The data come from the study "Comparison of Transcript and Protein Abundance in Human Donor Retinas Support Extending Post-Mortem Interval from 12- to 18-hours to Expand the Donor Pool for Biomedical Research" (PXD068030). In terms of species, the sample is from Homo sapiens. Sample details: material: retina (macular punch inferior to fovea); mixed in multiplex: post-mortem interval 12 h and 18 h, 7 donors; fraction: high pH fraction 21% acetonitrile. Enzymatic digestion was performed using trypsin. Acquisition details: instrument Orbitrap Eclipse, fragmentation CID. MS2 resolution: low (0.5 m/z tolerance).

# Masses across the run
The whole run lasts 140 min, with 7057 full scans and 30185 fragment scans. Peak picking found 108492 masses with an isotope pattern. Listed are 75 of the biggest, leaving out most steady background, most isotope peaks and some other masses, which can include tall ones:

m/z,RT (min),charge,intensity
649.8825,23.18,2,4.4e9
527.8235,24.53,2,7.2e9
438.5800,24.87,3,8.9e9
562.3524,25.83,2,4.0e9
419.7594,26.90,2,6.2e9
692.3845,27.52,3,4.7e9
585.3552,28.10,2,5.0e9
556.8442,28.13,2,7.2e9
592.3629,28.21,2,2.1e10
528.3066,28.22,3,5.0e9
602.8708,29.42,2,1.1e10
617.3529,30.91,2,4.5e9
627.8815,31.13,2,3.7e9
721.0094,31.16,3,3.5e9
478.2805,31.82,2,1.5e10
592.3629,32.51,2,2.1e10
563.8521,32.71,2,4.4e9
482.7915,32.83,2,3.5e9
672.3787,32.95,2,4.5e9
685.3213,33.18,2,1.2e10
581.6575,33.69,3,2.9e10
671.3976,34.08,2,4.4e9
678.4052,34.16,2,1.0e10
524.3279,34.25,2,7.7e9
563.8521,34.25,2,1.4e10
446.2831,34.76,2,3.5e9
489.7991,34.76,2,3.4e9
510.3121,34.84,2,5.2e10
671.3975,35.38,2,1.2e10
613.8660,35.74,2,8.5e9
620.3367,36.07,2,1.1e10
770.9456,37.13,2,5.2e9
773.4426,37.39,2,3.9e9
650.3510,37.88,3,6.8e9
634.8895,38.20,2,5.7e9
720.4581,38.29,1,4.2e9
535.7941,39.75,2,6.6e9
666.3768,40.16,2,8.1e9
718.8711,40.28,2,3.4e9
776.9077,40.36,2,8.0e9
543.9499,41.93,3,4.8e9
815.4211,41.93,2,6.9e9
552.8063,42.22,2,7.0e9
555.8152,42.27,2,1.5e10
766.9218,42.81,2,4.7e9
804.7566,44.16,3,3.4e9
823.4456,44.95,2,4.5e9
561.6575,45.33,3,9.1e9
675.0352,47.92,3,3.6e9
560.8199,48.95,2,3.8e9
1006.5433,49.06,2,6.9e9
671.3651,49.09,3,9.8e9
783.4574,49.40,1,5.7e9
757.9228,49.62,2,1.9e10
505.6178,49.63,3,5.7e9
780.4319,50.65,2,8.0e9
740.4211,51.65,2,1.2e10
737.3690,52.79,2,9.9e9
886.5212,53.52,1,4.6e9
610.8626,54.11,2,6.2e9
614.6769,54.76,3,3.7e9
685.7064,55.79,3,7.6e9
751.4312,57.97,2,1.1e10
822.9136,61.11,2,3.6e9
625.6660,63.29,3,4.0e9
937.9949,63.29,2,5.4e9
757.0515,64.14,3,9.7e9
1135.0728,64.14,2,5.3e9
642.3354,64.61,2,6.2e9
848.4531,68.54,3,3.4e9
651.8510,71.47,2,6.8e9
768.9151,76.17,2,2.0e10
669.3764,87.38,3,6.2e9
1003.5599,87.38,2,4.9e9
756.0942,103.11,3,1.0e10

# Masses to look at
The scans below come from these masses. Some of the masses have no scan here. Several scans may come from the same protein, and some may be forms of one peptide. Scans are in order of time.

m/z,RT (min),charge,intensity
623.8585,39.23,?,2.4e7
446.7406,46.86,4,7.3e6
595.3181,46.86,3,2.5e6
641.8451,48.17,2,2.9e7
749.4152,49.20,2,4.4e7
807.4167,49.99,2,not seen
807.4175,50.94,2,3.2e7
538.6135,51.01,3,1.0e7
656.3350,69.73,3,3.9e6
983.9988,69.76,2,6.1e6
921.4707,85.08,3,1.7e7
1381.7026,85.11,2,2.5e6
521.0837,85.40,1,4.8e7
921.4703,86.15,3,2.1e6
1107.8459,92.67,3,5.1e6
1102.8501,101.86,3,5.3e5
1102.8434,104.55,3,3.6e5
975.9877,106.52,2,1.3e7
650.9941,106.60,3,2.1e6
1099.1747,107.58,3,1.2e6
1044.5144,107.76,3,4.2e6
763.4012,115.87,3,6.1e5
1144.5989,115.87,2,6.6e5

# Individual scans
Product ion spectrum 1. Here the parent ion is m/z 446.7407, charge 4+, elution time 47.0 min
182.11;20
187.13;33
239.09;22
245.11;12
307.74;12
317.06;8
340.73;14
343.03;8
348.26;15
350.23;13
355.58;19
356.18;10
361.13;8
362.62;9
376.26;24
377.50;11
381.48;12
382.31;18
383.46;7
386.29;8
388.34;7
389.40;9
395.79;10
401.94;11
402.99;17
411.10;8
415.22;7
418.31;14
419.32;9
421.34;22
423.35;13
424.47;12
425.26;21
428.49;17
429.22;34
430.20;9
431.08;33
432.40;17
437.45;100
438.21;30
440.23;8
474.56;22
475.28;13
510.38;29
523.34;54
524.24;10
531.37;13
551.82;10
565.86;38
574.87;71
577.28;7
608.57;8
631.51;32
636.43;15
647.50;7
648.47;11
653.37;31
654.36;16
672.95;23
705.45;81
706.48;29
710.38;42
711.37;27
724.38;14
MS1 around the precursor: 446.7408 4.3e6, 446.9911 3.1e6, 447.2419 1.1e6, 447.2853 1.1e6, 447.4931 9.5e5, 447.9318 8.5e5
Putative peptide: (+304.21)-AFLEAHELEQHR (0.95)
Protein: Zinc finger protein 629 (ZNF629, Q9UEG4)
Identified fragments:
182.11;20 = unknown
187.13;33 = unknown
239.09;22 = unknown
245.11;12 = unknown
307.74;12 = unknown
317.06;8 = y7+++
340.73;14 = unknown
343.03;8 = unknown
348.26;15 = a1
350.23;13 = unknown
355.58;19 = unknown
356.18;10 = unknown
361.13;8 = unknown
362.62;9 = unknown
376.26;24 = b1
377.50;11 = unknown
381.48;12 = unknown
382.31;18 = unknown
383.46;7 = unknown
386.29;8 = unknown
388.34;7 = unknown
389.40;9 = unknown
395.79;10 = unknown
401.94;11 = unknown
402.99;17 = unknown
411.10;8 = unknown
415.22;7 = unknown
418.31;14 = unknown
419.32;9 = unknown
421.34;22 = unknown
423.35;13 = unknown
424.47;12 = unknown
425.26;21 = unknown
428.49;17 = unknown
429.22;34 = unknown
430.20;9 = unknown
431.08;33 = unknown
432.40;17 = unknown
437.45;100 = unknown
438.21;30 = unknown
440.23;8 = y3
474.56;22 = unknown
475.28;13 = unknown
510.38;29 = y8++
523.34;54 = b2
524.24;10 = b2 isotope
531.37;13 = unknown
551.82;10 = b7++
565.86;38 = unknown
574.87;71 = y9++
577.28;7 = unknown
608.57;8 = unknown
631.51;32 = y10++
636.43;15 = b3
647.50;7 = unknown
648.47;11 = unknown
653.37;31 = unknown
654.36;16 = unknown
672.95;23 = b9++
705.45;81 = unknown
706.48;29 = unknown
710.38;42 = unknown
711.37;27 = unknown
724.38;14 = unknown

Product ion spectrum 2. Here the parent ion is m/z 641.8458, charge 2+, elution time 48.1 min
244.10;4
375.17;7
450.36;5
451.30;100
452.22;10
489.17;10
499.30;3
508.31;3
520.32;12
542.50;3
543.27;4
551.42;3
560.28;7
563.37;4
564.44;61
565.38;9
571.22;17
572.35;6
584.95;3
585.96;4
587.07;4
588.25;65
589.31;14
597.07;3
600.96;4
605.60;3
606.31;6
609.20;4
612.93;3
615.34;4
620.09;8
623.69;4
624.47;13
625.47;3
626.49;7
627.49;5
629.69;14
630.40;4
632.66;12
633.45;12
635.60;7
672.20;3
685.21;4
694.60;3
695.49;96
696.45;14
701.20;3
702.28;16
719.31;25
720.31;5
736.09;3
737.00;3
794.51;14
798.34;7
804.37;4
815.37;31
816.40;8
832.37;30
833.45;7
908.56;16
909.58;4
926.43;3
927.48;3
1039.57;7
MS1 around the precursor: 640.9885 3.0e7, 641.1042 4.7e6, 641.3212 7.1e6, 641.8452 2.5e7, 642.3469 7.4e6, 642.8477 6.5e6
Putative peptide: NEMNVMLK(+304.21) (0.99)
Protein: Inositol monophosphatase 1 (IMPA1, P29218)
Identified fragments:
244.10;4 = b2
375.17;7 = b3
450.36;5 = unknown
451.30;100 = y1
452.22;10 = y1 isotope
489.17;10 = b4
499.30;3 = unknown
508.31;3 = unknown
520.32;12 = y6++
542.50;3 = unknown
543.27;4 = unknown
551.42;3 = unknown
560.28;7 = a5
563.37;4 = unknown
564.44;61 = y2
565.38;9 = y2 isotope
571.22;17 = b5-NH3
572.35;6 = b5-NH3 isotope
584.95;3 = unknown
585.96;4 = unknown
587.07;4 = unknown
588.25;65 = b5
589.31;14 = b5 isotope
597.07;3 = unknown
600.96;4 = unknown
605.60;3 = unknown
606.31;6 = unknown
609.20;4 = unknown
612.93;3 = unknown
615.34;4 = unknown
620.09;8 = unknown
623.69;4 = unknown
624.47;13 = unknown
625.47;3 = unknown
626.49;7 = unknown
627.49;5 = unknown
629.69;14 = unknown
630.40;4 = unknown
632.66;12 = precursor-H2O++
633.45;12 = unknown
635.60;7 = unknown
672.20;3 = unknown
685.21;4 = unknown
694.60;3 = unknown
695.49;96 = y3
696.45;14 = y3 isotope
701.20;3 = b6-H2O
702.28;16 = b6-NH3
719.31;25 = b6
720.31;5 = b6 isotope
736.09;3 = unknown
737.00;3 = unknown
794.51;14 = y4
798.34;7 = unknown
804.37;4 = a7
815.37;31 = b7-NH3
816.40;8 = b7-NH3 isotope
832.37;30 = b7
833.45;7 = b7 isotope
908.56;16 = y5
909.58;4 = y5 isotope
926.43;3 = unknown
927.48;3 = unknown
1039.57;7 = y6

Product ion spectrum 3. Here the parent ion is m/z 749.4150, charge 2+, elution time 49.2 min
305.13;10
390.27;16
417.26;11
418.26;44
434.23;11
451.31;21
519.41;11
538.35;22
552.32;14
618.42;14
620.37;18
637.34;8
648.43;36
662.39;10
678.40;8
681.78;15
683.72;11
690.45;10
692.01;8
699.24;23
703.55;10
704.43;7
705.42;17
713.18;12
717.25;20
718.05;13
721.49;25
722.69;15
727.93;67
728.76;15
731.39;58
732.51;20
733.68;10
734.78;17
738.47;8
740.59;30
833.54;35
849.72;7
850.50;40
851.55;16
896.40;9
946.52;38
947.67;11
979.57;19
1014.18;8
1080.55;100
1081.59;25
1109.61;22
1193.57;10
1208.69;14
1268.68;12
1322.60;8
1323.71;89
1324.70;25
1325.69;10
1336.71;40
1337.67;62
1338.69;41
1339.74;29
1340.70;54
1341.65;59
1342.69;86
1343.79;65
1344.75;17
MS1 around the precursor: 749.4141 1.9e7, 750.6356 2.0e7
Putative peptide: (+304.21)-ITEGQIYVDR (0.99)
Protein: V-type proton ATPase subunit B, brain isoform (ATP6V1B2, P21281) (or a close relative)
Identified fragments:
305.13;10 = unknown
390.27;16 = a1
417.26;11 = unknown
418.26;44 = b1
434.23;11 = unknown
451.31;21 = unknown
519.41;11 = b2
538.35;22 = unknown
552.32;14 = y4
618.42;14 = unknown
620.37;18 = a3
637.34;8 = unknown
648.43;36 = b3
662.39;10 = unknown
678.40;8 = unknown
681.78;15 = unknown
683.72;11 = unknown
690.45;10 = unknown
692.01;8 = unknown
699.24;23 = unknown
703.55;10 = unknown
704.43;7 = unknown
705.42;17 = b4
713.18;12 = unknown
717.25;20 = unknown
718.05;13 = unknown
721.49;25 = unknown
722.69;15 = unknown
727.93;67 = unknown
728.76;15 = unknown
731.39;58 = unknown
732.51;20 = unknown
733.68;10 = unknown
734.78;17 = unknown
738.47;8 = unknown
740.59;30 = precursor-H2O++
833.54;35 = b5
849.72;7 = unknown
850.50;40 = y7
851.55;16 = y7 isotope
896.40;9 = unknown
946.52;38 = b6
947.67;11 = b6 isotope
979.57;19 = y8
1014.18;8 = unknown
1080.55;100 = y9
1081.59;25 = y9 isotope
1109.61;22 = b7
1193.57;10 = unknown
1208.69;14 = b8
1268.68;12 = unknown
1322.60;8 = unknown
1323.71;89 = b9
1324.70;25 = b9 isotope
1325.69;10 = unknown
1336.71;40 = unknown
1337.67;62 = unknown
1338.69;41 = unknown
1339.74;29 = unknown
1340.70;54 = unknown
1341.65;59 = unknown
1342.69;86 = unknown
1343.79;65 = unknown
1344.75;17 = unknown

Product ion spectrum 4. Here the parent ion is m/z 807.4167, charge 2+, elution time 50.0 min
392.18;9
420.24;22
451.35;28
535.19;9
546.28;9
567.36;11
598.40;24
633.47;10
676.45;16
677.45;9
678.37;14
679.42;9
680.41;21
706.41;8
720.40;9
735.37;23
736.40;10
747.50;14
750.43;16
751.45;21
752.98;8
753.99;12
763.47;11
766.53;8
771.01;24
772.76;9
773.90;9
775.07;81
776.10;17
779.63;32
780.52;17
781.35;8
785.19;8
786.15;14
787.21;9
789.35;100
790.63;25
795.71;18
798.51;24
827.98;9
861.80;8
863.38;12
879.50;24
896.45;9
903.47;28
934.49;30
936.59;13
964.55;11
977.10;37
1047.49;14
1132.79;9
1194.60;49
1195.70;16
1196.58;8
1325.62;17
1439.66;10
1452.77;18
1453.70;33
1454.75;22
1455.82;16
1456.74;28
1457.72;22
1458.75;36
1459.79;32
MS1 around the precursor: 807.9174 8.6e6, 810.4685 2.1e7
Putative peptide: (+304.21)-N(+0.98)FIAQGPYENR (0.99)
Protein: V-type proton ATPase subunit B, brain isoform (ATP6V1B2, P21281)
Identified fragments:
392.18;9 = a1
420.24;22 = b1
451.35;28 = unknown
535.19;9 = unknown
546.28;9 = unknown
567.36;11 = b2
598.40;24 = unknown
633.47;10 = unknown
676.45;16 = unknown
677.45;9 = unknown
678.37;14 = y5
679.42;9 = unknown
680.41;21 = b3
706.41;8 = unknown
720.40;9 = unknown
735.37;23 = y6
736.40;10 = y6 isotope
747.50;14 = unknown
750.43;16 = unknown
751.45;21 = b4
752.98;8 = unknown
753.99;12 = unknown
763.47;11 = unknown
766.53;8 = unknown
771.01;24 = unknown
772.76;9 = unknown
773.90;9 = unknown
775.07;81 = unknown
776.10;17 = unknown
779.63;32 = unknown
780.52;17 = unknown
781.35;8 = unknown
785.19;8 = unknown
786.15;14 = unknown
787.21;9 = unknown
789.35;100 = unknown
790.63;25 = unknown
795.71;18 = unknown
798.51;24 = precursor-H2O++
827.98;9 = unknown
861.80;8 = unknown
863.38;12 = y7
879.50;24 = b5
896.45;9 = unknown
903.47;28 = unknown
934.49;30 = y8
936.59;13 = b6
964.55;11 = unknown
977.10;37 = unknown
1047.49;14 = y9
1132.79;9 = unknown
1194.60;49 = y10
1195.70;16 = y10 isotope
1196.58;8 = unknown
1325.62;17 = b9
1439.66;10 = b10
1452.77;18 = unknown
1453.70;33 = unknown
1454.75;22 = unknown
1455.82;16 = unknown
1456.74;28 = unknown
1457.72;22 = unknown
1458.75;36 = unknown
1459.79;32 = unknown

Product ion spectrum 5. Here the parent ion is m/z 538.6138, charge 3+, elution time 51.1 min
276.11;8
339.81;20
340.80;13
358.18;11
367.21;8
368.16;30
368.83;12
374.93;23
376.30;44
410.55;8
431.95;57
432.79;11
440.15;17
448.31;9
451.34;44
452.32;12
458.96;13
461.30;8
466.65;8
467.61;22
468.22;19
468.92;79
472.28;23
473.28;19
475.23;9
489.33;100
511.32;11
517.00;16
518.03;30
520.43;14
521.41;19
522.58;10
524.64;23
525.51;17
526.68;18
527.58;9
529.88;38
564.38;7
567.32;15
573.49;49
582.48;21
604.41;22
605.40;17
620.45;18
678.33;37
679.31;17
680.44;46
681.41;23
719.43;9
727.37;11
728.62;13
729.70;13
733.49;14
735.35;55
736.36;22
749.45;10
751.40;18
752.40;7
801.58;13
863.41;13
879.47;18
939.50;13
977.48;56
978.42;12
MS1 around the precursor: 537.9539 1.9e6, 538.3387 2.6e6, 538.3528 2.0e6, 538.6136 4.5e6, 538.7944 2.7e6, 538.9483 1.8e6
The same neutral mass as scan 4, in a different charge state. Shared peaks include scan 4's b2, b3, b4, b5, y5, y6 and y7.
Putative peptide: (+304.21)-N(+0.98)FIAQGPYENR (0.95)
Protein: V-type proton ATPase subunit B, brain isoform (ATP6V1B2, P21281)
Identified fragments:
276.11;8 = unknown
339.81;20 = y5++
340.80;13 = unknown
358.18;11 = unknown
367.21;8 = unknown
368.16;30 = y6++
368.83;12 = unknown
374.93;23 = unknown
376.30;44 = unknown
410.55;8 = unknown
431.95;57 = unknown
432.79;11 = unknown
440.15;17 = unknown
448.31;9 = unknown
451.34;44 = unknown
452.32;12 = unknown
458.96;13 = unknown
461.30;8 = unknown
466.65;8 = unknown
467.61;22 = unknown
468.22;19 = unknown
468.92;79 = b6++
472.28;23 = unknown
473.28;19 = unknown
475.23;9 = unknown
489.33;100 = unknown
511.32;11 = unknown
517.00;16 = unknown
518.03;30 = unknown
520.43;14 = unknown
521.41;19 = unknown
522.58;10 = unknown
524.64;23 = y9++
525.51;17 = unknown
526.68;18 = unknown
527.58;9 = unknown
529.88;38 = unknown
564.38;7 = y4-NH3
567.32;15 = b2
573.49;49 = unknown
582.48;21 = unknown
604.41;22 = unknown
605.40;17 = unknown
620.45;18 = unknown
678.33;37 = y5
679.31;17 = y5 isotope
680.44;46 = b3
681.41;23 = b3 isotope
719.43;9 = unknown
727.37;11 = unknown
728.62;13 = unknown
729.70;13 = unknown
733.49;14 = b4-H2O
735.35;55 = y6
736.36;22 = y6 isotope
749.45;10 = unknown
751.40;18 = b4
752.40;7 = b4 isotope
801.58;13 = unknown
863.41;13 = y7
879.47;18 = b5
939.50;13 = unknown
977.48;56 = unknown
978.42;12 = unknown

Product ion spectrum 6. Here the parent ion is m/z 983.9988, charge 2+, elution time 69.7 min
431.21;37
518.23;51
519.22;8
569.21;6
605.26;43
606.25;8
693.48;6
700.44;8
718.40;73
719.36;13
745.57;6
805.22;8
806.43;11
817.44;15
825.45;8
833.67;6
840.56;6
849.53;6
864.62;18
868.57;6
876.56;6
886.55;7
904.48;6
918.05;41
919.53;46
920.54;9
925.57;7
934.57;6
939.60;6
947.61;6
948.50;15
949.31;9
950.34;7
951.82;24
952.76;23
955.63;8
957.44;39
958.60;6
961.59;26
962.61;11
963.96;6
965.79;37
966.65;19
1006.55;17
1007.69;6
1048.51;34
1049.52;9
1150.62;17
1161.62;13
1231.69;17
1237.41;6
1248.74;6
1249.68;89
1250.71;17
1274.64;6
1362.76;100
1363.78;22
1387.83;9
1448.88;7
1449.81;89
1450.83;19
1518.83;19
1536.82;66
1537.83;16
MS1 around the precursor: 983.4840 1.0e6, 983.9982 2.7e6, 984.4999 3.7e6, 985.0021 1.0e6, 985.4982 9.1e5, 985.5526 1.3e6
Putative peptide: (+304.21)-GSDELLSGSVLSSPNSN (0.99)
Protein: Polypyrimidine tract-binding protein 2 (PTBP2, Q9UKA9)
Identified fragments:
431.21;37 = y4
518.23;51 = y5
519.22;8 = y5 isotope
569.21;6 = unknown
605.26;43 = y6
606.25;8 = y6 isotope
693.48;6 = b4
700.44;8 = y7-H2O
718.40;73 = y7
719.36;13 = y7 isotope
745.57;6 = unknown
805.22;8 = unknown
806.43;11 = b5
817.44;15 = y8
825.45;8 = unknown
833.67;6 = unknown
840.56;6 = unknown
849.53;6 = unknown
864.62;18 = unknown
868.57;6 = unknown
876.56;6 = unknown
886.55;7 = y9-H2O
904.48;6 = y9
918.05;41 = unknown
919.53;46 = b6
920.54;9 = b6 isotope
925.57;7 = unknown
934.57;6 = unknown
939.60;6 = unknown
947.61;6 = unknown
948.50;15 = unknown
949.31;9 = unknown
950.34;7 = unknown
951.82;24 = unknown
952.76;23 = unknown
955.63;8 = unknown
957.44;39 = unknown
958.60;6 = unknown
961.59;26 = y10
962.61;11 = y10 isotope
963.96;6 = unknown
965.79;37 = unknown
966.65;19 = unknown
1006.55;17 = b7
1007.69;6 = b7 isotope
1048.51;34 = y11
1049.52;9 = y11 isotope
1150.62;17 = b9
1161.62;13 = y12
1231.69;17 = b10-H2O
1237.41;6 = unknown
1248.74;6 = unknown
1249.68;89 = b10
1250.71;17 = b10 isotope
1274.64;6 = y13
1362.76;100 = b11
1363.78;22 = b11 isotope
1387.83;9 = unknown
1448.88;7 = unknown
1449.81;89 = b12
1450.83;19 = b12 isotope
1518.83;19 = y15 or b13-H2O
1536.82;66 = b13
1537.83;16 = b13 isotope

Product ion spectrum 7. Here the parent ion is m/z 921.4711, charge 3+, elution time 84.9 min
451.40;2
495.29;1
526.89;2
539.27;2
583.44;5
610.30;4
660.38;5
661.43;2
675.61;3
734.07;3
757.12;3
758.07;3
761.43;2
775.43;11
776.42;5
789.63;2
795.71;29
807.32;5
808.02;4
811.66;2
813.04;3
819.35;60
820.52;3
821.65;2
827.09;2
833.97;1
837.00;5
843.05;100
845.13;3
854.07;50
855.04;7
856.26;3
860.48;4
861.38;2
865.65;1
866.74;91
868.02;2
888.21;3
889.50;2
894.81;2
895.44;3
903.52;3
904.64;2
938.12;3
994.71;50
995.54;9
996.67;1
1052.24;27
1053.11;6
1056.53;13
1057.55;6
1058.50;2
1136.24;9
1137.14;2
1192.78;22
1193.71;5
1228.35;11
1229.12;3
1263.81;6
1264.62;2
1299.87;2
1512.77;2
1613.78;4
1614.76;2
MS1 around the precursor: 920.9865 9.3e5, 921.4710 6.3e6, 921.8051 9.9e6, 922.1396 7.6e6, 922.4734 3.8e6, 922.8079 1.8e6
Putative peptide: (+304.21)-DYTRPDLPSGDGQPALDPAIAAAF (0.99)
Protein: Polypyrimidine tract-binding protein 2 (PTBP2, Q9UKA9)
Identified fragments:
451.40;2 = unknown
495.29;1 = unknown
526.89;2 = unknown
539.27;2 = unknown
583.44;5 = unknown
610.30;4 = unknown
660.38;5 = y7
661.43;2 = y7 isotope
675.61;3 = b9++
734.07;3 = unknown
757.12;3 = unknown
758.07;3 = unknown
761.43;2 = b11++
775.43;11 = y8
776.42;5 = y8 isotope
789.63;2 = unknown
795.71;29 = unknown
807.32;5 = unknown
808.02;4 = unknown
811.66;2 = unknown
813.04;3 = unknown
819.35;60 = unknown
820.52;3 = unknown
821.65;2 = unknown
827.09;2 = unknown
833.97;1 = unknown
837.00;5 = unknown
843.05;100 = unknown
845.13;3 = unknown
854.07;50 = b13++
855.04;7 = unknown
856.26;3 = unknown
860.48;4 = unknown
861.38;2 = unknown
865.65;1 = unknown
866.74;91 = unknown
868.02;2 = unknown
888.21;3 = unknown
889.50;2 = unknown
894.81;2 = unknown
895.44;3 = unknown
903.52;3 = unknown
904.64;2 = unknown
938.12;3 = b15++
994.71;50 = b16++
995.54;9 = unknown
996.67;1 = unknown
1052.24;27 = b17++
1053.11;6 = unknown
1056.53;13 = y11
1057.55;6 = y11 isotope
1058.50;2 = unknown
1136.24;9 = b19++
1137.14;2 = unknown
1192.78;22 = b20++
1193.71;5 = unknown
1228.35;11 = b21++
1229.12;3 = unknown
1263.81;6 = b22++
1264.62;2 = unknown
1299.87;2 = unknown
1512.77;2 = unknown
1613.78;4 = unknown
1614.76;2 = unknown

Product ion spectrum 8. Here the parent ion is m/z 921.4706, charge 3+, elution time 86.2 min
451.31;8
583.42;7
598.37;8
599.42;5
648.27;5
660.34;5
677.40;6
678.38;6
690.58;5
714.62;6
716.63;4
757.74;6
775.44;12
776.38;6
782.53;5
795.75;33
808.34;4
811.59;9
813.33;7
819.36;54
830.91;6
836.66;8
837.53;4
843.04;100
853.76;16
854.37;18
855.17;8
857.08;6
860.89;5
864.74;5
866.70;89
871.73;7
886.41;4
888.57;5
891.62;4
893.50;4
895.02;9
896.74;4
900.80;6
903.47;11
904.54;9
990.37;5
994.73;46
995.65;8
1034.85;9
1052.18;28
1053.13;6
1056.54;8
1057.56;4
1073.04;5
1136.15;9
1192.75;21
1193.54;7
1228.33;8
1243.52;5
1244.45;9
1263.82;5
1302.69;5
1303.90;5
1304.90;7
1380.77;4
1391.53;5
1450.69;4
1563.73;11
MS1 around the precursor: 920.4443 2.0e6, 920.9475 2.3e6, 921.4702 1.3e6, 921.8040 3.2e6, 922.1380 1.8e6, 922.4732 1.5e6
Same precursor as scan 7. Shared peaks include scan 7's b17++, b19++, b20++, b21++, b22++, y7, y8 and y11.
Putative peptide: (+304.21)-DYTRPDLPSGDGQPALDPAIAAAF (0.90)
Protein: Polypyrimidine tract-binding protein 2 (PTBP2, Q9UKA9)
Identified fragments:
451.31;8 = unknown
583.42;7 = unknown
598.37;8 = unknown
599.42;5 = unknown
648.27;5 = unknown
660.34;5 = y7
677.40;6 = unknown
678.38;6 = unknown
690.58;5 = unknown
714.62;6 = unknown
716.63;4 = unknown
757.74;6 = unknown
775.44;12 = y8
776.38;6 = y8 isotope
782.53;5 = unknown
795.75;33 = unknown
808.34;4 = unknown
811.59;9 = unknown
813.33;7 = unknown
819.36;54 = unknown
830.91;6 = unknown
836.66;8 = unknown
837.53;4 = unknown
843.04;100 = unknown
853.76;16 = unknown
854.37;18 = b13++
855.17;8 = unknown
857.08;6 = unknown
860.89;5 = unknown
864.74;5 = unknown
866.70;89 = unknown
871.73;7 = unknown
886.41;4 = unknown
888.57;5 = y9
891.62;4 = unknown
893.50;4 = unknown
895.02;9 = unknown
896.74;4 = unknown
900.80;6 = unknown
903.47;11 = unknown
904.54;9 = unknown
990.37;5 = unknown
994.73;46 = b16++
995.65;8 = unknown
1034.85;9 = unknown
1052.18;28 = b17++
1053.13;6 = unknown
1056.54;8 = y11
1057.56;4 = y11 isotope
1073.04;5 = unknown
1136.15;9 = b19++
1192.75;21 = b20++
1193.54;7 = unknown
1228.33;8 = b21++
1243.52;5 = unknown
1244.45;9 = unknown
1263.82;5 = b22++
1302.69;5 = unknown
1303.90;5 = unknown
1304.90;7 = unknown
1380.77;4 = unknown
1391.53;5 = unknown
1450.69;4 = unknown
1563.73;11 = unknown

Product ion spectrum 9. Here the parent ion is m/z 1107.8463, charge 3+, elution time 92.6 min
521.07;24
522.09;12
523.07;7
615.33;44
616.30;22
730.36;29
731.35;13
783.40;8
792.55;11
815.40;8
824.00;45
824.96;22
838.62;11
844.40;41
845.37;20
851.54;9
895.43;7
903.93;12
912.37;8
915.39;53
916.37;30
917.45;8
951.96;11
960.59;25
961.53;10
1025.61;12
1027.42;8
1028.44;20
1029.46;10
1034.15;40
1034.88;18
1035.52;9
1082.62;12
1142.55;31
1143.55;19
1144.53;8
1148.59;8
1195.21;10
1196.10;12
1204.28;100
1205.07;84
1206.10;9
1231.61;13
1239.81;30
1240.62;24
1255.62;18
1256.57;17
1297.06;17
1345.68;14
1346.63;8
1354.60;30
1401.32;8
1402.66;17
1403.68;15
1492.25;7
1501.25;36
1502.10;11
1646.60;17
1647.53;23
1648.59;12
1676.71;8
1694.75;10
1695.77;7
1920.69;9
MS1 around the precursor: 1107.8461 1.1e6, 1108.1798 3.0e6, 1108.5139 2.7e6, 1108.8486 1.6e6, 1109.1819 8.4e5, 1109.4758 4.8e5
Putative peptide: (+304.21)-SDFEEN(+0.98)GSM(+15.99)DNVC(+57.02)LFLNLANDPTIER (0.80); or (+304.21)-SDFEENGSM(+15.99)DN(+0.98)VC(+57.02)LFLNLANDPTIER (0.05)
The peaks do not settle the modification site.
Protein: V-type proton ATPase subunit B, brain isoform (ATP6V1B2, P21281)
Identified fragments (first sequence):
521.07;24 = unknown
522.09;12 = unknown
523.07;7 = unknown
615.33;44 = y5
616.30;22 = y5 isotope
730.36;29 = y6
731.35;13 = y6 isotope
783.40;8 = b4
792.55;11 = unknown
815.40;8 = unknown
824.00;45 = b12++
824.96;22 = unknown
838.62;11 = y14++
844.40;41 = y7
845.37;20 = y7 isotope
851.54;9 = unknown
895.43;7 = unknown
903.93;12 = b13++
912.37;8 = b5
915.39;53 = y8
916.37;30 = y8 isotope
917.45;8 = unknown
951.96;11 = unknown
960.59;25 = b14++
961.53;10 = unknown
1025.61;12 = unknown
1027.42;8 = b6
1028.44;20 = y9
1029.46;10 = y9 isotope
1034.15;40 = b15++
1034.88;18 = unknown
1035.52;9 = unknown
1082.62;12 = unknown
1142.55;31 = y10
1143.55;19 = y10 isotope
1144.53;8 = unknown
1148.59;8 = unknown
1195.21;10 = b18-H2O++
1196.10;12 = unknown
1204.28;100 = b18++
1205.07;84 = unknown
1206.10;9 = unknown
1231.61;13 = unknown
1239.81;30 = b19++
1240.62;24 = unknown
1255.62;18 = y11
1256.57;17 = y11 isotope
1297.06;17 = b20++
1345.68;14 = unknown
1346.63;8 = unknown
1354.60;30 = unknown
1401.32;8 = unknown
1402.66;17 = y12
1403.68;15 = y12 isotope
1492.25;7 = unknown
1501.25;36 = unknown
1502.10;11 = unknown
1646.60;17 = b12
1647.53;23 = unknown
1648.59;12 = unknown
1676.71;8 = unknown
1694.75;10 = unknown
1695.77;7 = unknown
1920.69;9 = unknown

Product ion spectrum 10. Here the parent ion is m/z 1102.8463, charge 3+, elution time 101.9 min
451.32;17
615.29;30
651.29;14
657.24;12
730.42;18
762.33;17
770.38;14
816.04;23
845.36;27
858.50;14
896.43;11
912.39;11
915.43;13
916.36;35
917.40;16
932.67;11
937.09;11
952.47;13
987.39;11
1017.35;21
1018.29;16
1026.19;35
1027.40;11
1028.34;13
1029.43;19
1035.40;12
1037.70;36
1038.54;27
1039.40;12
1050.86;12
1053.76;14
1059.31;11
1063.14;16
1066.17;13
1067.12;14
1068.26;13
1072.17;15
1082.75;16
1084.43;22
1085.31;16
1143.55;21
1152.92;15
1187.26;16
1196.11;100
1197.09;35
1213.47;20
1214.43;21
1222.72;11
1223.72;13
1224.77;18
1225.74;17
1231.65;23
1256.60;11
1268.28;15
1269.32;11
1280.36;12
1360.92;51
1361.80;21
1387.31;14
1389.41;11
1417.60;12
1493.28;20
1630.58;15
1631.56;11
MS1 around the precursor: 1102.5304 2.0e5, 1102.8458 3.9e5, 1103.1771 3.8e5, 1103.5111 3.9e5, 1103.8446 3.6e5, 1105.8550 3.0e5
Putative peptide: (+304.21)-SDFEEN(+0.98)GSMDNVC(+57.02)LFLNLAN(+0.98)DPTIER (0.95)
Protein: V-type proton ATPase subunit B, brain isoform (ATP6V1B2, P21281)
Identified fragments:
451.32;17 = unknown
615.29;30 = y5
651.29;14 = unknown
657.24;12 = unknown
730.42;18 = y6
762.33;17 = unknown
770.38;14 = unknown
816.04;23 = unknown
845.36;27 = y7
858.50;14 = unknown
896.43;11 = unknown
912.39;11 = b5
915.43;13 = unknown
916.36;35 = y8
917.40;16 = y8 isotope
932.67;11 = unknown
937.09;11 = unknown
952.47;13 = b14++
987.39;11 = unknown
1017.35;21 = unknown
1018.29;16 = unknown
1026.19;35 = b15++
1027.40;11 = unknown
1028.34;13 = unknown
1029.43;19 = y9
1035.40;12 = unknown
1037.70;36 = unknown
1038.54;27 = unknown
1039.40;12 = unknown
1050.86;12 = unknown
1053.76;14 = unknown
1059.31;11 = unknown
1063.14;16 = unknown
1066.17;13 = unknown
1067.12;14 = unknown
1068.26;13 = unknown
1072.17;15 = unknown
1082.75;16 = b16++
1084.43;22 = b7
1085.31;16 = b7 isotope
1143.55;21 = y10
1152.92;15 = unknown
1187.26;16 = unknown
1196.11;100 = b18++
1197.09;35 = unknown
1213.47;20 = unknown
1214.43;21 = unknown
1222.72;11 = b19-H2O++
1223.72;13 = unknown
1224.77;18 = unknown
1225.74;17 = unknown
1231.65;23 = b19++
1256.60;11 = y11
1268.28;15 = unknown
1269.32;11 = unknown
1280.36;12 = unknown
1360.92;51 = unknown
1361.80;21 = unknown
1387.31;14 = unknown
1389.41;11 = unknown
1417.60;12 = b10
1493.28;20 = b24-H2O++
1630.58;15 = b12
1631.56;11 = b12 isotope

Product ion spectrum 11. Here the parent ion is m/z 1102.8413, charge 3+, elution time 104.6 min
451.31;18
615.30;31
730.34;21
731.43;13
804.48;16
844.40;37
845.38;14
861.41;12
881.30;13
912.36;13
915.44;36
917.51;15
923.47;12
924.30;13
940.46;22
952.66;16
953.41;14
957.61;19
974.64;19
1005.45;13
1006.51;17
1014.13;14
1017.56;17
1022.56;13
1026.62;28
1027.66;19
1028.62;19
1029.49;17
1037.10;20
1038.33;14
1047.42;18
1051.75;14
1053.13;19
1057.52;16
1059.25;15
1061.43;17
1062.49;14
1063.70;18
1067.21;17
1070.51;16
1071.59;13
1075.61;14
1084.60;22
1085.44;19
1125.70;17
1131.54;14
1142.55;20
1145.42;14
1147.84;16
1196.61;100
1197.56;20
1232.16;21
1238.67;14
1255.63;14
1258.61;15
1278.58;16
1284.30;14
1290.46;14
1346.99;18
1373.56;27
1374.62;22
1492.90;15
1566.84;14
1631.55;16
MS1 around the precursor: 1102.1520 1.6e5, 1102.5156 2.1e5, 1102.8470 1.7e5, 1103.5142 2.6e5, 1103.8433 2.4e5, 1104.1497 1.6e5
Same precursor as scan 10, but 3 min later. A modification may sit on another residue here, which would move the fragments between the two sites. Shared peaks include scan 10's b5, b7, b15++, b18++, y5 and y6.
Putative peptide: (+304.21)-SDFEEN(+0.98)GSMDN(+0.98)VC(+57.02)LFLNLANDPTIER (0.85)
Protein: V-type proton ATPase subunit B, brain isoform (ATP6V1B2, P21281)
Identified fragments:
451.31;18 = unknown
615.30;31 = y5
730.34;21 = y6
731.43;13 = y6 isotope
804.48;16 = unknown
844.40;37 = y7
845.38;14 = y7 isotope
861.41;12 = unknown
881.30;13 = unknown
912.36;13 = b5
915.44;36 = y8
917.51;15 = unknown
923.47;12 = unknown
924.30;13 = unknown
940.46;22 = unknown
952.66;16 = unknown
953.41;14 = unknown
957.61;19 = unknown
974.64;19 = unknown
1005.45;13 = unknown
1006.51;17 = unknown
1014.13;14 = unknown
1017.56;17 = b15-H2O++
1022.56;13 = unknown
1026.62;28 = b15++
1027.66;19 = unknown
1028.62;19 = unknown
1029.49;17 = unknown
1037.10;20 = unknown
1038.33;14 = unknown
1047.42;18 = unknown
1051.75;14 = unknown
1053.13;19 = unknown
1057.52;16 = unknown
1059.25;15 = unknown
1061.43;17 = unknown
1062.49;14 = unknown
1063.70;18 = unknown
1067.21;17 = unknown
1070.51;16 = unknown
1071.59;13 = unknown
1075.61;14 = unknown
1084.60;22 = b7
1085.44;19 = b7 isotope
1125.70;17 = unknown
1131.54;14 = unknown
1142.55;20 = y10
1145.42;14 = unknown
1147.84;16 = unknown
1196.61;100 = b18++
1197.56;20 = unknown
1232.16;21 = b19++
1238.67;14 = y11-NH3
1255.63;14 = y11
1258.61;15 = unknown
1278.58;16 = unknown
1284.30;14 = unknown
1290.46;14 = unknown
1346.99;18 = unknown
1373.56;27 = unknown
1374.62;22 = unknown
1492.90;15 = unknown
1566.84;14 = b25++
1631.55;16 = b12

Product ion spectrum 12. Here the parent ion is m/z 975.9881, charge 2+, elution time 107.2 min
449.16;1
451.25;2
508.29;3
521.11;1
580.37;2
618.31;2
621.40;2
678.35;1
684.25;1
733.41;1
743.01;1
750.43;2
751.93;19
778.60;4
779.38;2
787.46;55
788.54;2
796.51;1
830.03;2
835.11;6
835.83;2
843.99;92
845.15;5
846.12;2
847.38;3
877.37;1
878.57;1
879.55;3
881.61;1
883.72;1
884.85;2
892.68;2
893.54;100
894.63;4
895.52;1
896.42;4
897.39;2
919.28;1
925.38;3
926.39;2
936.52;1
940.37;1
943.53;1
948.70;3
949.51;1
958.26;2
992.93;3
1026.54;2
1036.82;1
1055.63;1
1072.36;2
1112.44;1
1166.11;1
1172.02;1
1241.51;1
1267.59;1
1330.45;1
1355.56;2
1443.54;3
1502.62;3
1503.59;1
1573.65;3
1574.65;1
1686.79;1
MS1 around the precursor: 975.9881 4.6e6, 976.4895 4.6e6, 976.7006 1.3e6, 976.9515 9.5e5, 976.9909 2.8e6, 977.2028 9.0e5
Putative peptide: (+304.21)-DVVDYSEENFAIVF (0.90)
Protein: V-type proton ATPase subunit B, brain isoform (ATP6V1B2, P21281)
Identified fragments:
449.16;1 = unknown
451.25;2 = unknown
508.29;3 = unknown
521.11;1 = unknown
580.37;2 = unknown
618.31;2 = unknown
621.40;2 = unknown
678.35;1 = unknown
684.25;1 = unknown
733.41;1 = unknown
743.01;1 = unknown
750.43;2 = unknown
751.93;19 = b10++
778.60;4 = unknown
779.38;2 = unknown
787.46;55 = unknown
788.54;2 = unknown
796.51;1 = unknown
830.03;2 = unknown
835.11;6 = unknown
835.83;2 = unknown
843.99;92 = unknown
845.15;5 = unknown
846.12;2 = unknown
847.38;3 = unknown
877.37;1 = unknown
878.57;1 = unknown
879.55;3 = unknown
881.61;1 = unknown
883.72;1 = unknown
884.85;2 = unknown
892.68;2 = unknown
893.54;100 = unknown
894.63;4 = unknown
895.52;1 = unknown
896.42;4 = b5
897.39;2 = b5 isotope
919.28;1 = unknown
925.38;3 = unknown
926.39;2 = unknown
936.52;1 = unknown
940.37;1 = unknown
943.53;1 = unknown
948.70;3 = unknown
949.51;1 = unknown
958.26;2 = unknown
992.93;3 = unknown
1026.54;2 = unknown
1036.82;1 = unknown
1055.63;1 = unknown
1072.36;2 = unknown
1112.44;1 = unknown
1166.11;1 = unknown
1172.02;1 = unknown
1241.51;1 = unknown
1267.59;1 = unknown
1330.45;1 = unknown
1355.56;2 = unknown
1443.54;3 = unknown
1502.62;3 = b10
1503.59;1 = b10 isotope
1573.65;3 = b11
1574.65;1 = b11 isotope
1686.79;1 = unknown

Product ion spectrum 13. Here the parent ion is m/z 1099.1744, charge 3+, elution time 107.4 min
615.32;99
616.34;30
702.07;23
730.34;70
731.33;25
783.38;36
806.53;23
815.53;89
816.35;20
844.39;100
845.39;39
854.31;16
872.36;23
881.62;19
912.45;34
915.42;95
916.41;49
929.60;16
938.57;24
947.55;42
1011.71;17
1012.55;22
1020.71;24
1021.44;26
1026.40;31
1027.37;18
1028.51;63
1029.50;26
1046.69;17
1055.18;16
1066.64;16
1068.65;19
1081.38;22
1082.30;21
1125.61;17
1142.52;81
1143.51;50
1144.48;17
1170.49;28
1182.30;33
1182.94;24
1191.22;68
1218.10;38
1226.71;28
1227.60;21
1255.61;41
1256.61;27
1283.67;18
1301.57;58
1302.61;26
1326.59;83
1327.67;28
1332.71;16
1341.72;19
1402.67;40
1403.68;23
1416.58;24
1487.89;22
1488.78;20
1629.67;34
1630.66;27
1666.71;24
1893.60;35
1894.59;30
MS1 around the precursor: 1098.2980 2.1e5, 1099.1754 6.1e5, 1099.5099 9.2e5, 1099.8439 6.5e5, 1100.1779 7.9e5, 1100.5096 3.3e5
Relative to scan 11, this peptide measures about 11.00 Da lighter. Shared peaks include scan 11's b5, y5, y6, y7, y8, y10 and y11. Shifted by that mass, divided by the ion's charge: that scan's b18++ to 1191.22, b19++ to 1226.71.
Putative peptide: (+304.21)-SDFEENGSMDNVC(+47.98)LFLNLANDPTIER (0.85)
Protein: V-type proton ATPase subunit B, brain isoform (ATP6V1B2, P21281)
Identified fragments:
615.32;99 = y5
616.34;30 = y5 isotope
702.07;23 = y12++
730.34;70 = y6
731.33;25 = y6 isotope
783.38;36 = b4
806.53;23 = unknown
815.53;89 = unknown
816.35;20 = unknown
844.39;100 = y7
845.39;39 = y7 isotope
854.31;16 = unknown
872.36;23 = unknown
881.62;19 = unknown
912.45;34 = b5
915.42;95 = y8
916.41;49 = y8 isotope
929.60;16 = unknown
938.57;24 = b14-H2O++
947.55;42 = b14++
1011.71;17 = unknown
1012.55;22 = unknown
1020.71;24 = unknown
1021.44;26 = unknown
1026.40;31 = b6
1027.37;18 = b6 isotope
1028.51;63 = y9
1029.50;26 = y9 isotope
1046.69;17 = unknown
1055.18;16 = unknown
1066.64;16 = unknown
1068.65;19 = b16-H2O++
1081.38;22 = unknown
1082.30;21 = unknown
1125.61;17 = b17-H2O++ or y10-NH3
1142.52;81 = y10
1143.51;50 = y10 isotope
1144.48;17 = unknown
1170.49;28 = b8
1182.30;33 = unknown
1182.94;24 = unknown
1191.22;68 = b18++
1218.10;38 = unknown
1226.71;28 = b19++
1227.60;21 = unknown
1255.61;41 = y11
1256.61;27 = y11 isotope
1283.67;18 = b20++
1301.57;58 = b9
1302.61;26 = b9 isotope
1326.59;83 = unknown
1327.67;28 = unknown
1332.71;16 = unknown
1341.72;19 = unknown
1402.67;40 = y12
1403.68;23 = y12 isotope
1416.58;24 = b10
1487.89;22 = b24-H2O++
1488.78;20 = unknown
1629.67;34 = b12
1630.66;27 = b12 isotope
1666.71;24 = y14
1893.60;35 = b14
1894.59;30 = b14 isotope

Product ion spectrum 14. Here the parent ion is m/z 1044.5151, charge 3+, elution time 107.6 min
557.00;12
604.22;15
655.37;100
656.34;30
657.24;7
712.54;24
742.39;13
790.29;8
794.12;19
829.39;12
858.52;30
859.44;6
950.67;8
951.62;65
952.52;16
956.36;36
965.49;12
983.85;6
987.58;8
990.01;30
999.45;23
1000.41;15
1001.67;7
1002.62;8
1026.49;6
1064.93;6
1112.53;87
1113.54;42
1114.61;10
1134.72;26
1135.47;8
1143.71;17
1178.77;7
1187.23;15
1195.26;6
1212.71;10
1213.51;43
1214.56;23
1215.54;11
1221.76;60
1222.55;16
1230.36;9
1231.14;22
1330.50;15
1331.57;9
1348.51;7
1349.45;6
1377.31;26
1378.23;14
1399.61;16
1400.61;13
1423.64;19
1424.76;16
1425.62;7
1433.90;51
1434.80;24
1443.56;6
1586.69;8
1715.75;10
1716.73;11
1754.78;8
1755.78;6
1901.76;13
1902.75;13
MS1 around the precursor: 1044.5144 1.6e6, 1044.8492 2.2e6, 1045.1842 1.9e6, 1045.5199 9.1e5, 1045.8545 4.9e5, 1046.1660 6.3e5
Putative peptide: no reliable match

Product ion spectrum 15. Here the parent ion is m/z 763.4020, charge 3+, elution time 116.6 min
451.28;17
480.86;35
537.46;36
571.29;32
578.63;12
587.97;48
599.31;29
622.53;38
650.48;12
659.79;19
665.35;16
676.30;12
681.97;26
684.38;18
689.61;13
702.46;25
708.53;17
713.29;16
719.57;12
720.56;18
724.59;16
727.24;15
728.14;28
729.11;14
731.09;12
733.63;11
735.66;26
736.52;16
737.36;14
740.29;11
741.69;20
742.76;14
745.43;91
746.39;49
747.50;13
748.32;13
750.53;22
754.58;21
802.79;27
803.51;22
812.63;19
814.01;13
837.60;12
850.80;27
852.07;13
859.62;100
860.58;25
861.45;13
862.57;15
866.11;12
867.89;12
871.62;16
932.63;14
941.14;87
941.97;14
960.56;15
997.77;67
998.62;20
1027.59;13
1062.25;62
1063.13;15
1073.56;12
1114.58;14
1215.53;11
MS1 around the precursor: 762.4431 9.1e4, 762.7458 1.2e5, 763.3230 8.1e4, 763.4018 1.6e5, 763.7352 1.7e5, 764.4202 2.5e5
Putative peptide: (+304.21)-AVVGEEALTSDDLLYLEF (0.90)
Protein: V-type proton ATPase subunit B, brain isoform (ATP6V1B2, P21281)
Identified fragments:
451.28;17 = unknown
480.86;35 = b7++
537.46;36 = b8++
571.29;32 = y4
578.63;12 = unknown
587.97;48 = b9++
599.31;29 = unknown
622.53;38 = b10-H2O++
650.48;12 = unknown
659.79;19 = unknown
665.35;16 = unknown
676.30;12 = unknown
681.97;26 = unknown
684.38;18 = y5
689.61;13 = unknown
702.46;25 = unknown
708.53;17 = unknown
713.29;16 = unknown
719.57;12 = unknown
720.56;18 = unknown
724.59;16 = unknown
727.24;15 = unknown
728.14;28 = unknown
729.11;14 = unknown
731.09;12 = unknown
733.63;11 = unknown
735.66;26 = unknown
736.52;16 = unknown
737.36;14 = unknown
740.29;11 = unknown
741.69;20 = unknown
742.76;14 = unknown
745.43;91 = unknown
746.39;49 = unknown
747.50;13 = unknown
748.32;13 = unknown
750.53;22 = unknown
754.58;21 = unknown
802.79;27 = unknown
803.51;22 = unknown
812.63;19 = unknown
814.01;13 = unknown
837.60;12 = unknown
850.80;27 = unknown
852.07;13 = unknown
859.62;100 = b14++
860.58;25 = unknown
861.45;13 = unknown
862.57;15 = unknown
866.11;12 = unknown
867.89;12 = unknown
871.62;16 = unknown
932.63;14 = unknown
941.14;87 = b15++
941.97;14 = unknown
960.56;15 = b7
997.77;67 = b16++
998.62;20 = unknown
1027.59;13 = y8
1062.25;62 = b17++
1063.13;15 = unknown
1073.56;12 = b8
1114.58;14 = y9
1215.53;11 = y10

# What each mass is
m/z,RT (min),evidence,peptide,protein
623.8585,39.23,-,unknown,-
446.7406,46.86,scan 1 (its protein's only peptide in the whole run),(+304.21)-AFLEAHELEQHR,ZNF629 (rests on one peptide)
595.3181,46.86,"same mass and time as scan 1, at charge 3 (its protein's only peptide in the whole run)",(+304.21)-AFLEAHELEQHR,ZNF629 (rests on one peptide)
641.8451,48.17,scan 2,NEMNVMLK(+304.21),IMPA1
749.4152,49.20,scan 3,(+304.21)-ITEGQIYVDR,ATP6V1B2 (or a close relative)
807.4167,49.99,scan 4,(+304.21)-N(+0.98)FIAQGPYENR,ATP6V1B2
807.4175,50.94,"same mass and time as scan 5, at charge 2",(+304.21)-N(+0.98)FIAQGPYENR,ATP6V1B2
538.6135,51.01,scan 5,(+304.21)-N(+0.98)FIAQGPYENR,ATP6V1B2
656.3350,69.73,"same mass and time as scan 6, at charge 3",(+304.21)-GSDELLSGSVLSSPNSN,PTBP2
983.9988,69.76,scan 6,(+304.21)-GSDELLSGSVLSSPNSN,PTBP2
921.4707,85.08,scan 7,(+304.21)-DYTRPDLPSGDGQPALDPAIAAAF,PTBP2
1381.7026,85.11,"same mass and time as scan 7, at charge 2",(+304.21)-DYTRPDLPSGDGQPALDPAIAAAF,PTBP2
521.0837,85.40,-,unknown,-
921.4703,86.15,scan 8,(+304.21)-DYTRPDLPSGDGQPALDPAIAAAF,PTBP2
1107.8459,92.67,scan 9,(+304.21)-SDFEEN(+0.98)GSM(+15.99)DNVC(+57.02)LFLNLANDPTIER (site uncertain),ATP6V1B2
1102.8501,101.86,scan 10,(+304.21)-SDFEEN(+0.98)GSMDNVC(+57.02)LFLNLAN(+0.98)DPTIER,ATP6V1B2
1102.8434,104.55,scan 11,(+304.21)-SDFEEN(+0.98)GSMDN(+0.98)VC(+57.02)LFLNLANDPTIER,ATP6V1B2
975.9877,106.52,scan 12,(+304.21)-DVVDYSEENFAIVF,ATP6V1B2
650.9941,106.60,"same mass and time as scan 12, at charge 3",(+304.21)-DVVDYSEENFAIVF,ATP6V1B2
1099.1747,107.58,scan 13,(+304.21)-SDFEENGSMDNVC(+47.98)LFLNLANDPTIER,ATP6V1B2
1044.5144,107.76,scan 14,unknown,-
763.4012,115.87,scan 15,(+304.21)-AVVGEEALTSDDLLYLEF,ATP6V1B2
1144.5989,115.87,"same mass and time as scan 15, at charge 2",(+304.21)-AVVGEEALTSDDLLYLEF,ATP6V1B2

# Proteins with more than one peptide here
- Scans 3, 4, 5, 9, 10, 11, 12, 13 and 15: 5 peptides of V-type proton ATPase subunit B, brain isoform (ATP6V1B2, P21281). These scans cover residues 218-231, 246-271, 372-381, 437-454 and 461-471 of its 511 residues. 1 of the peptides could also come from a close relative.
- Scans 6, 7 and 8: 2 peptides of Polypyrimidine tract-binding protein 2 (PTBP2, Q9UKA9). These scans cover residues 15-31 and 271-294 of its 531 residues.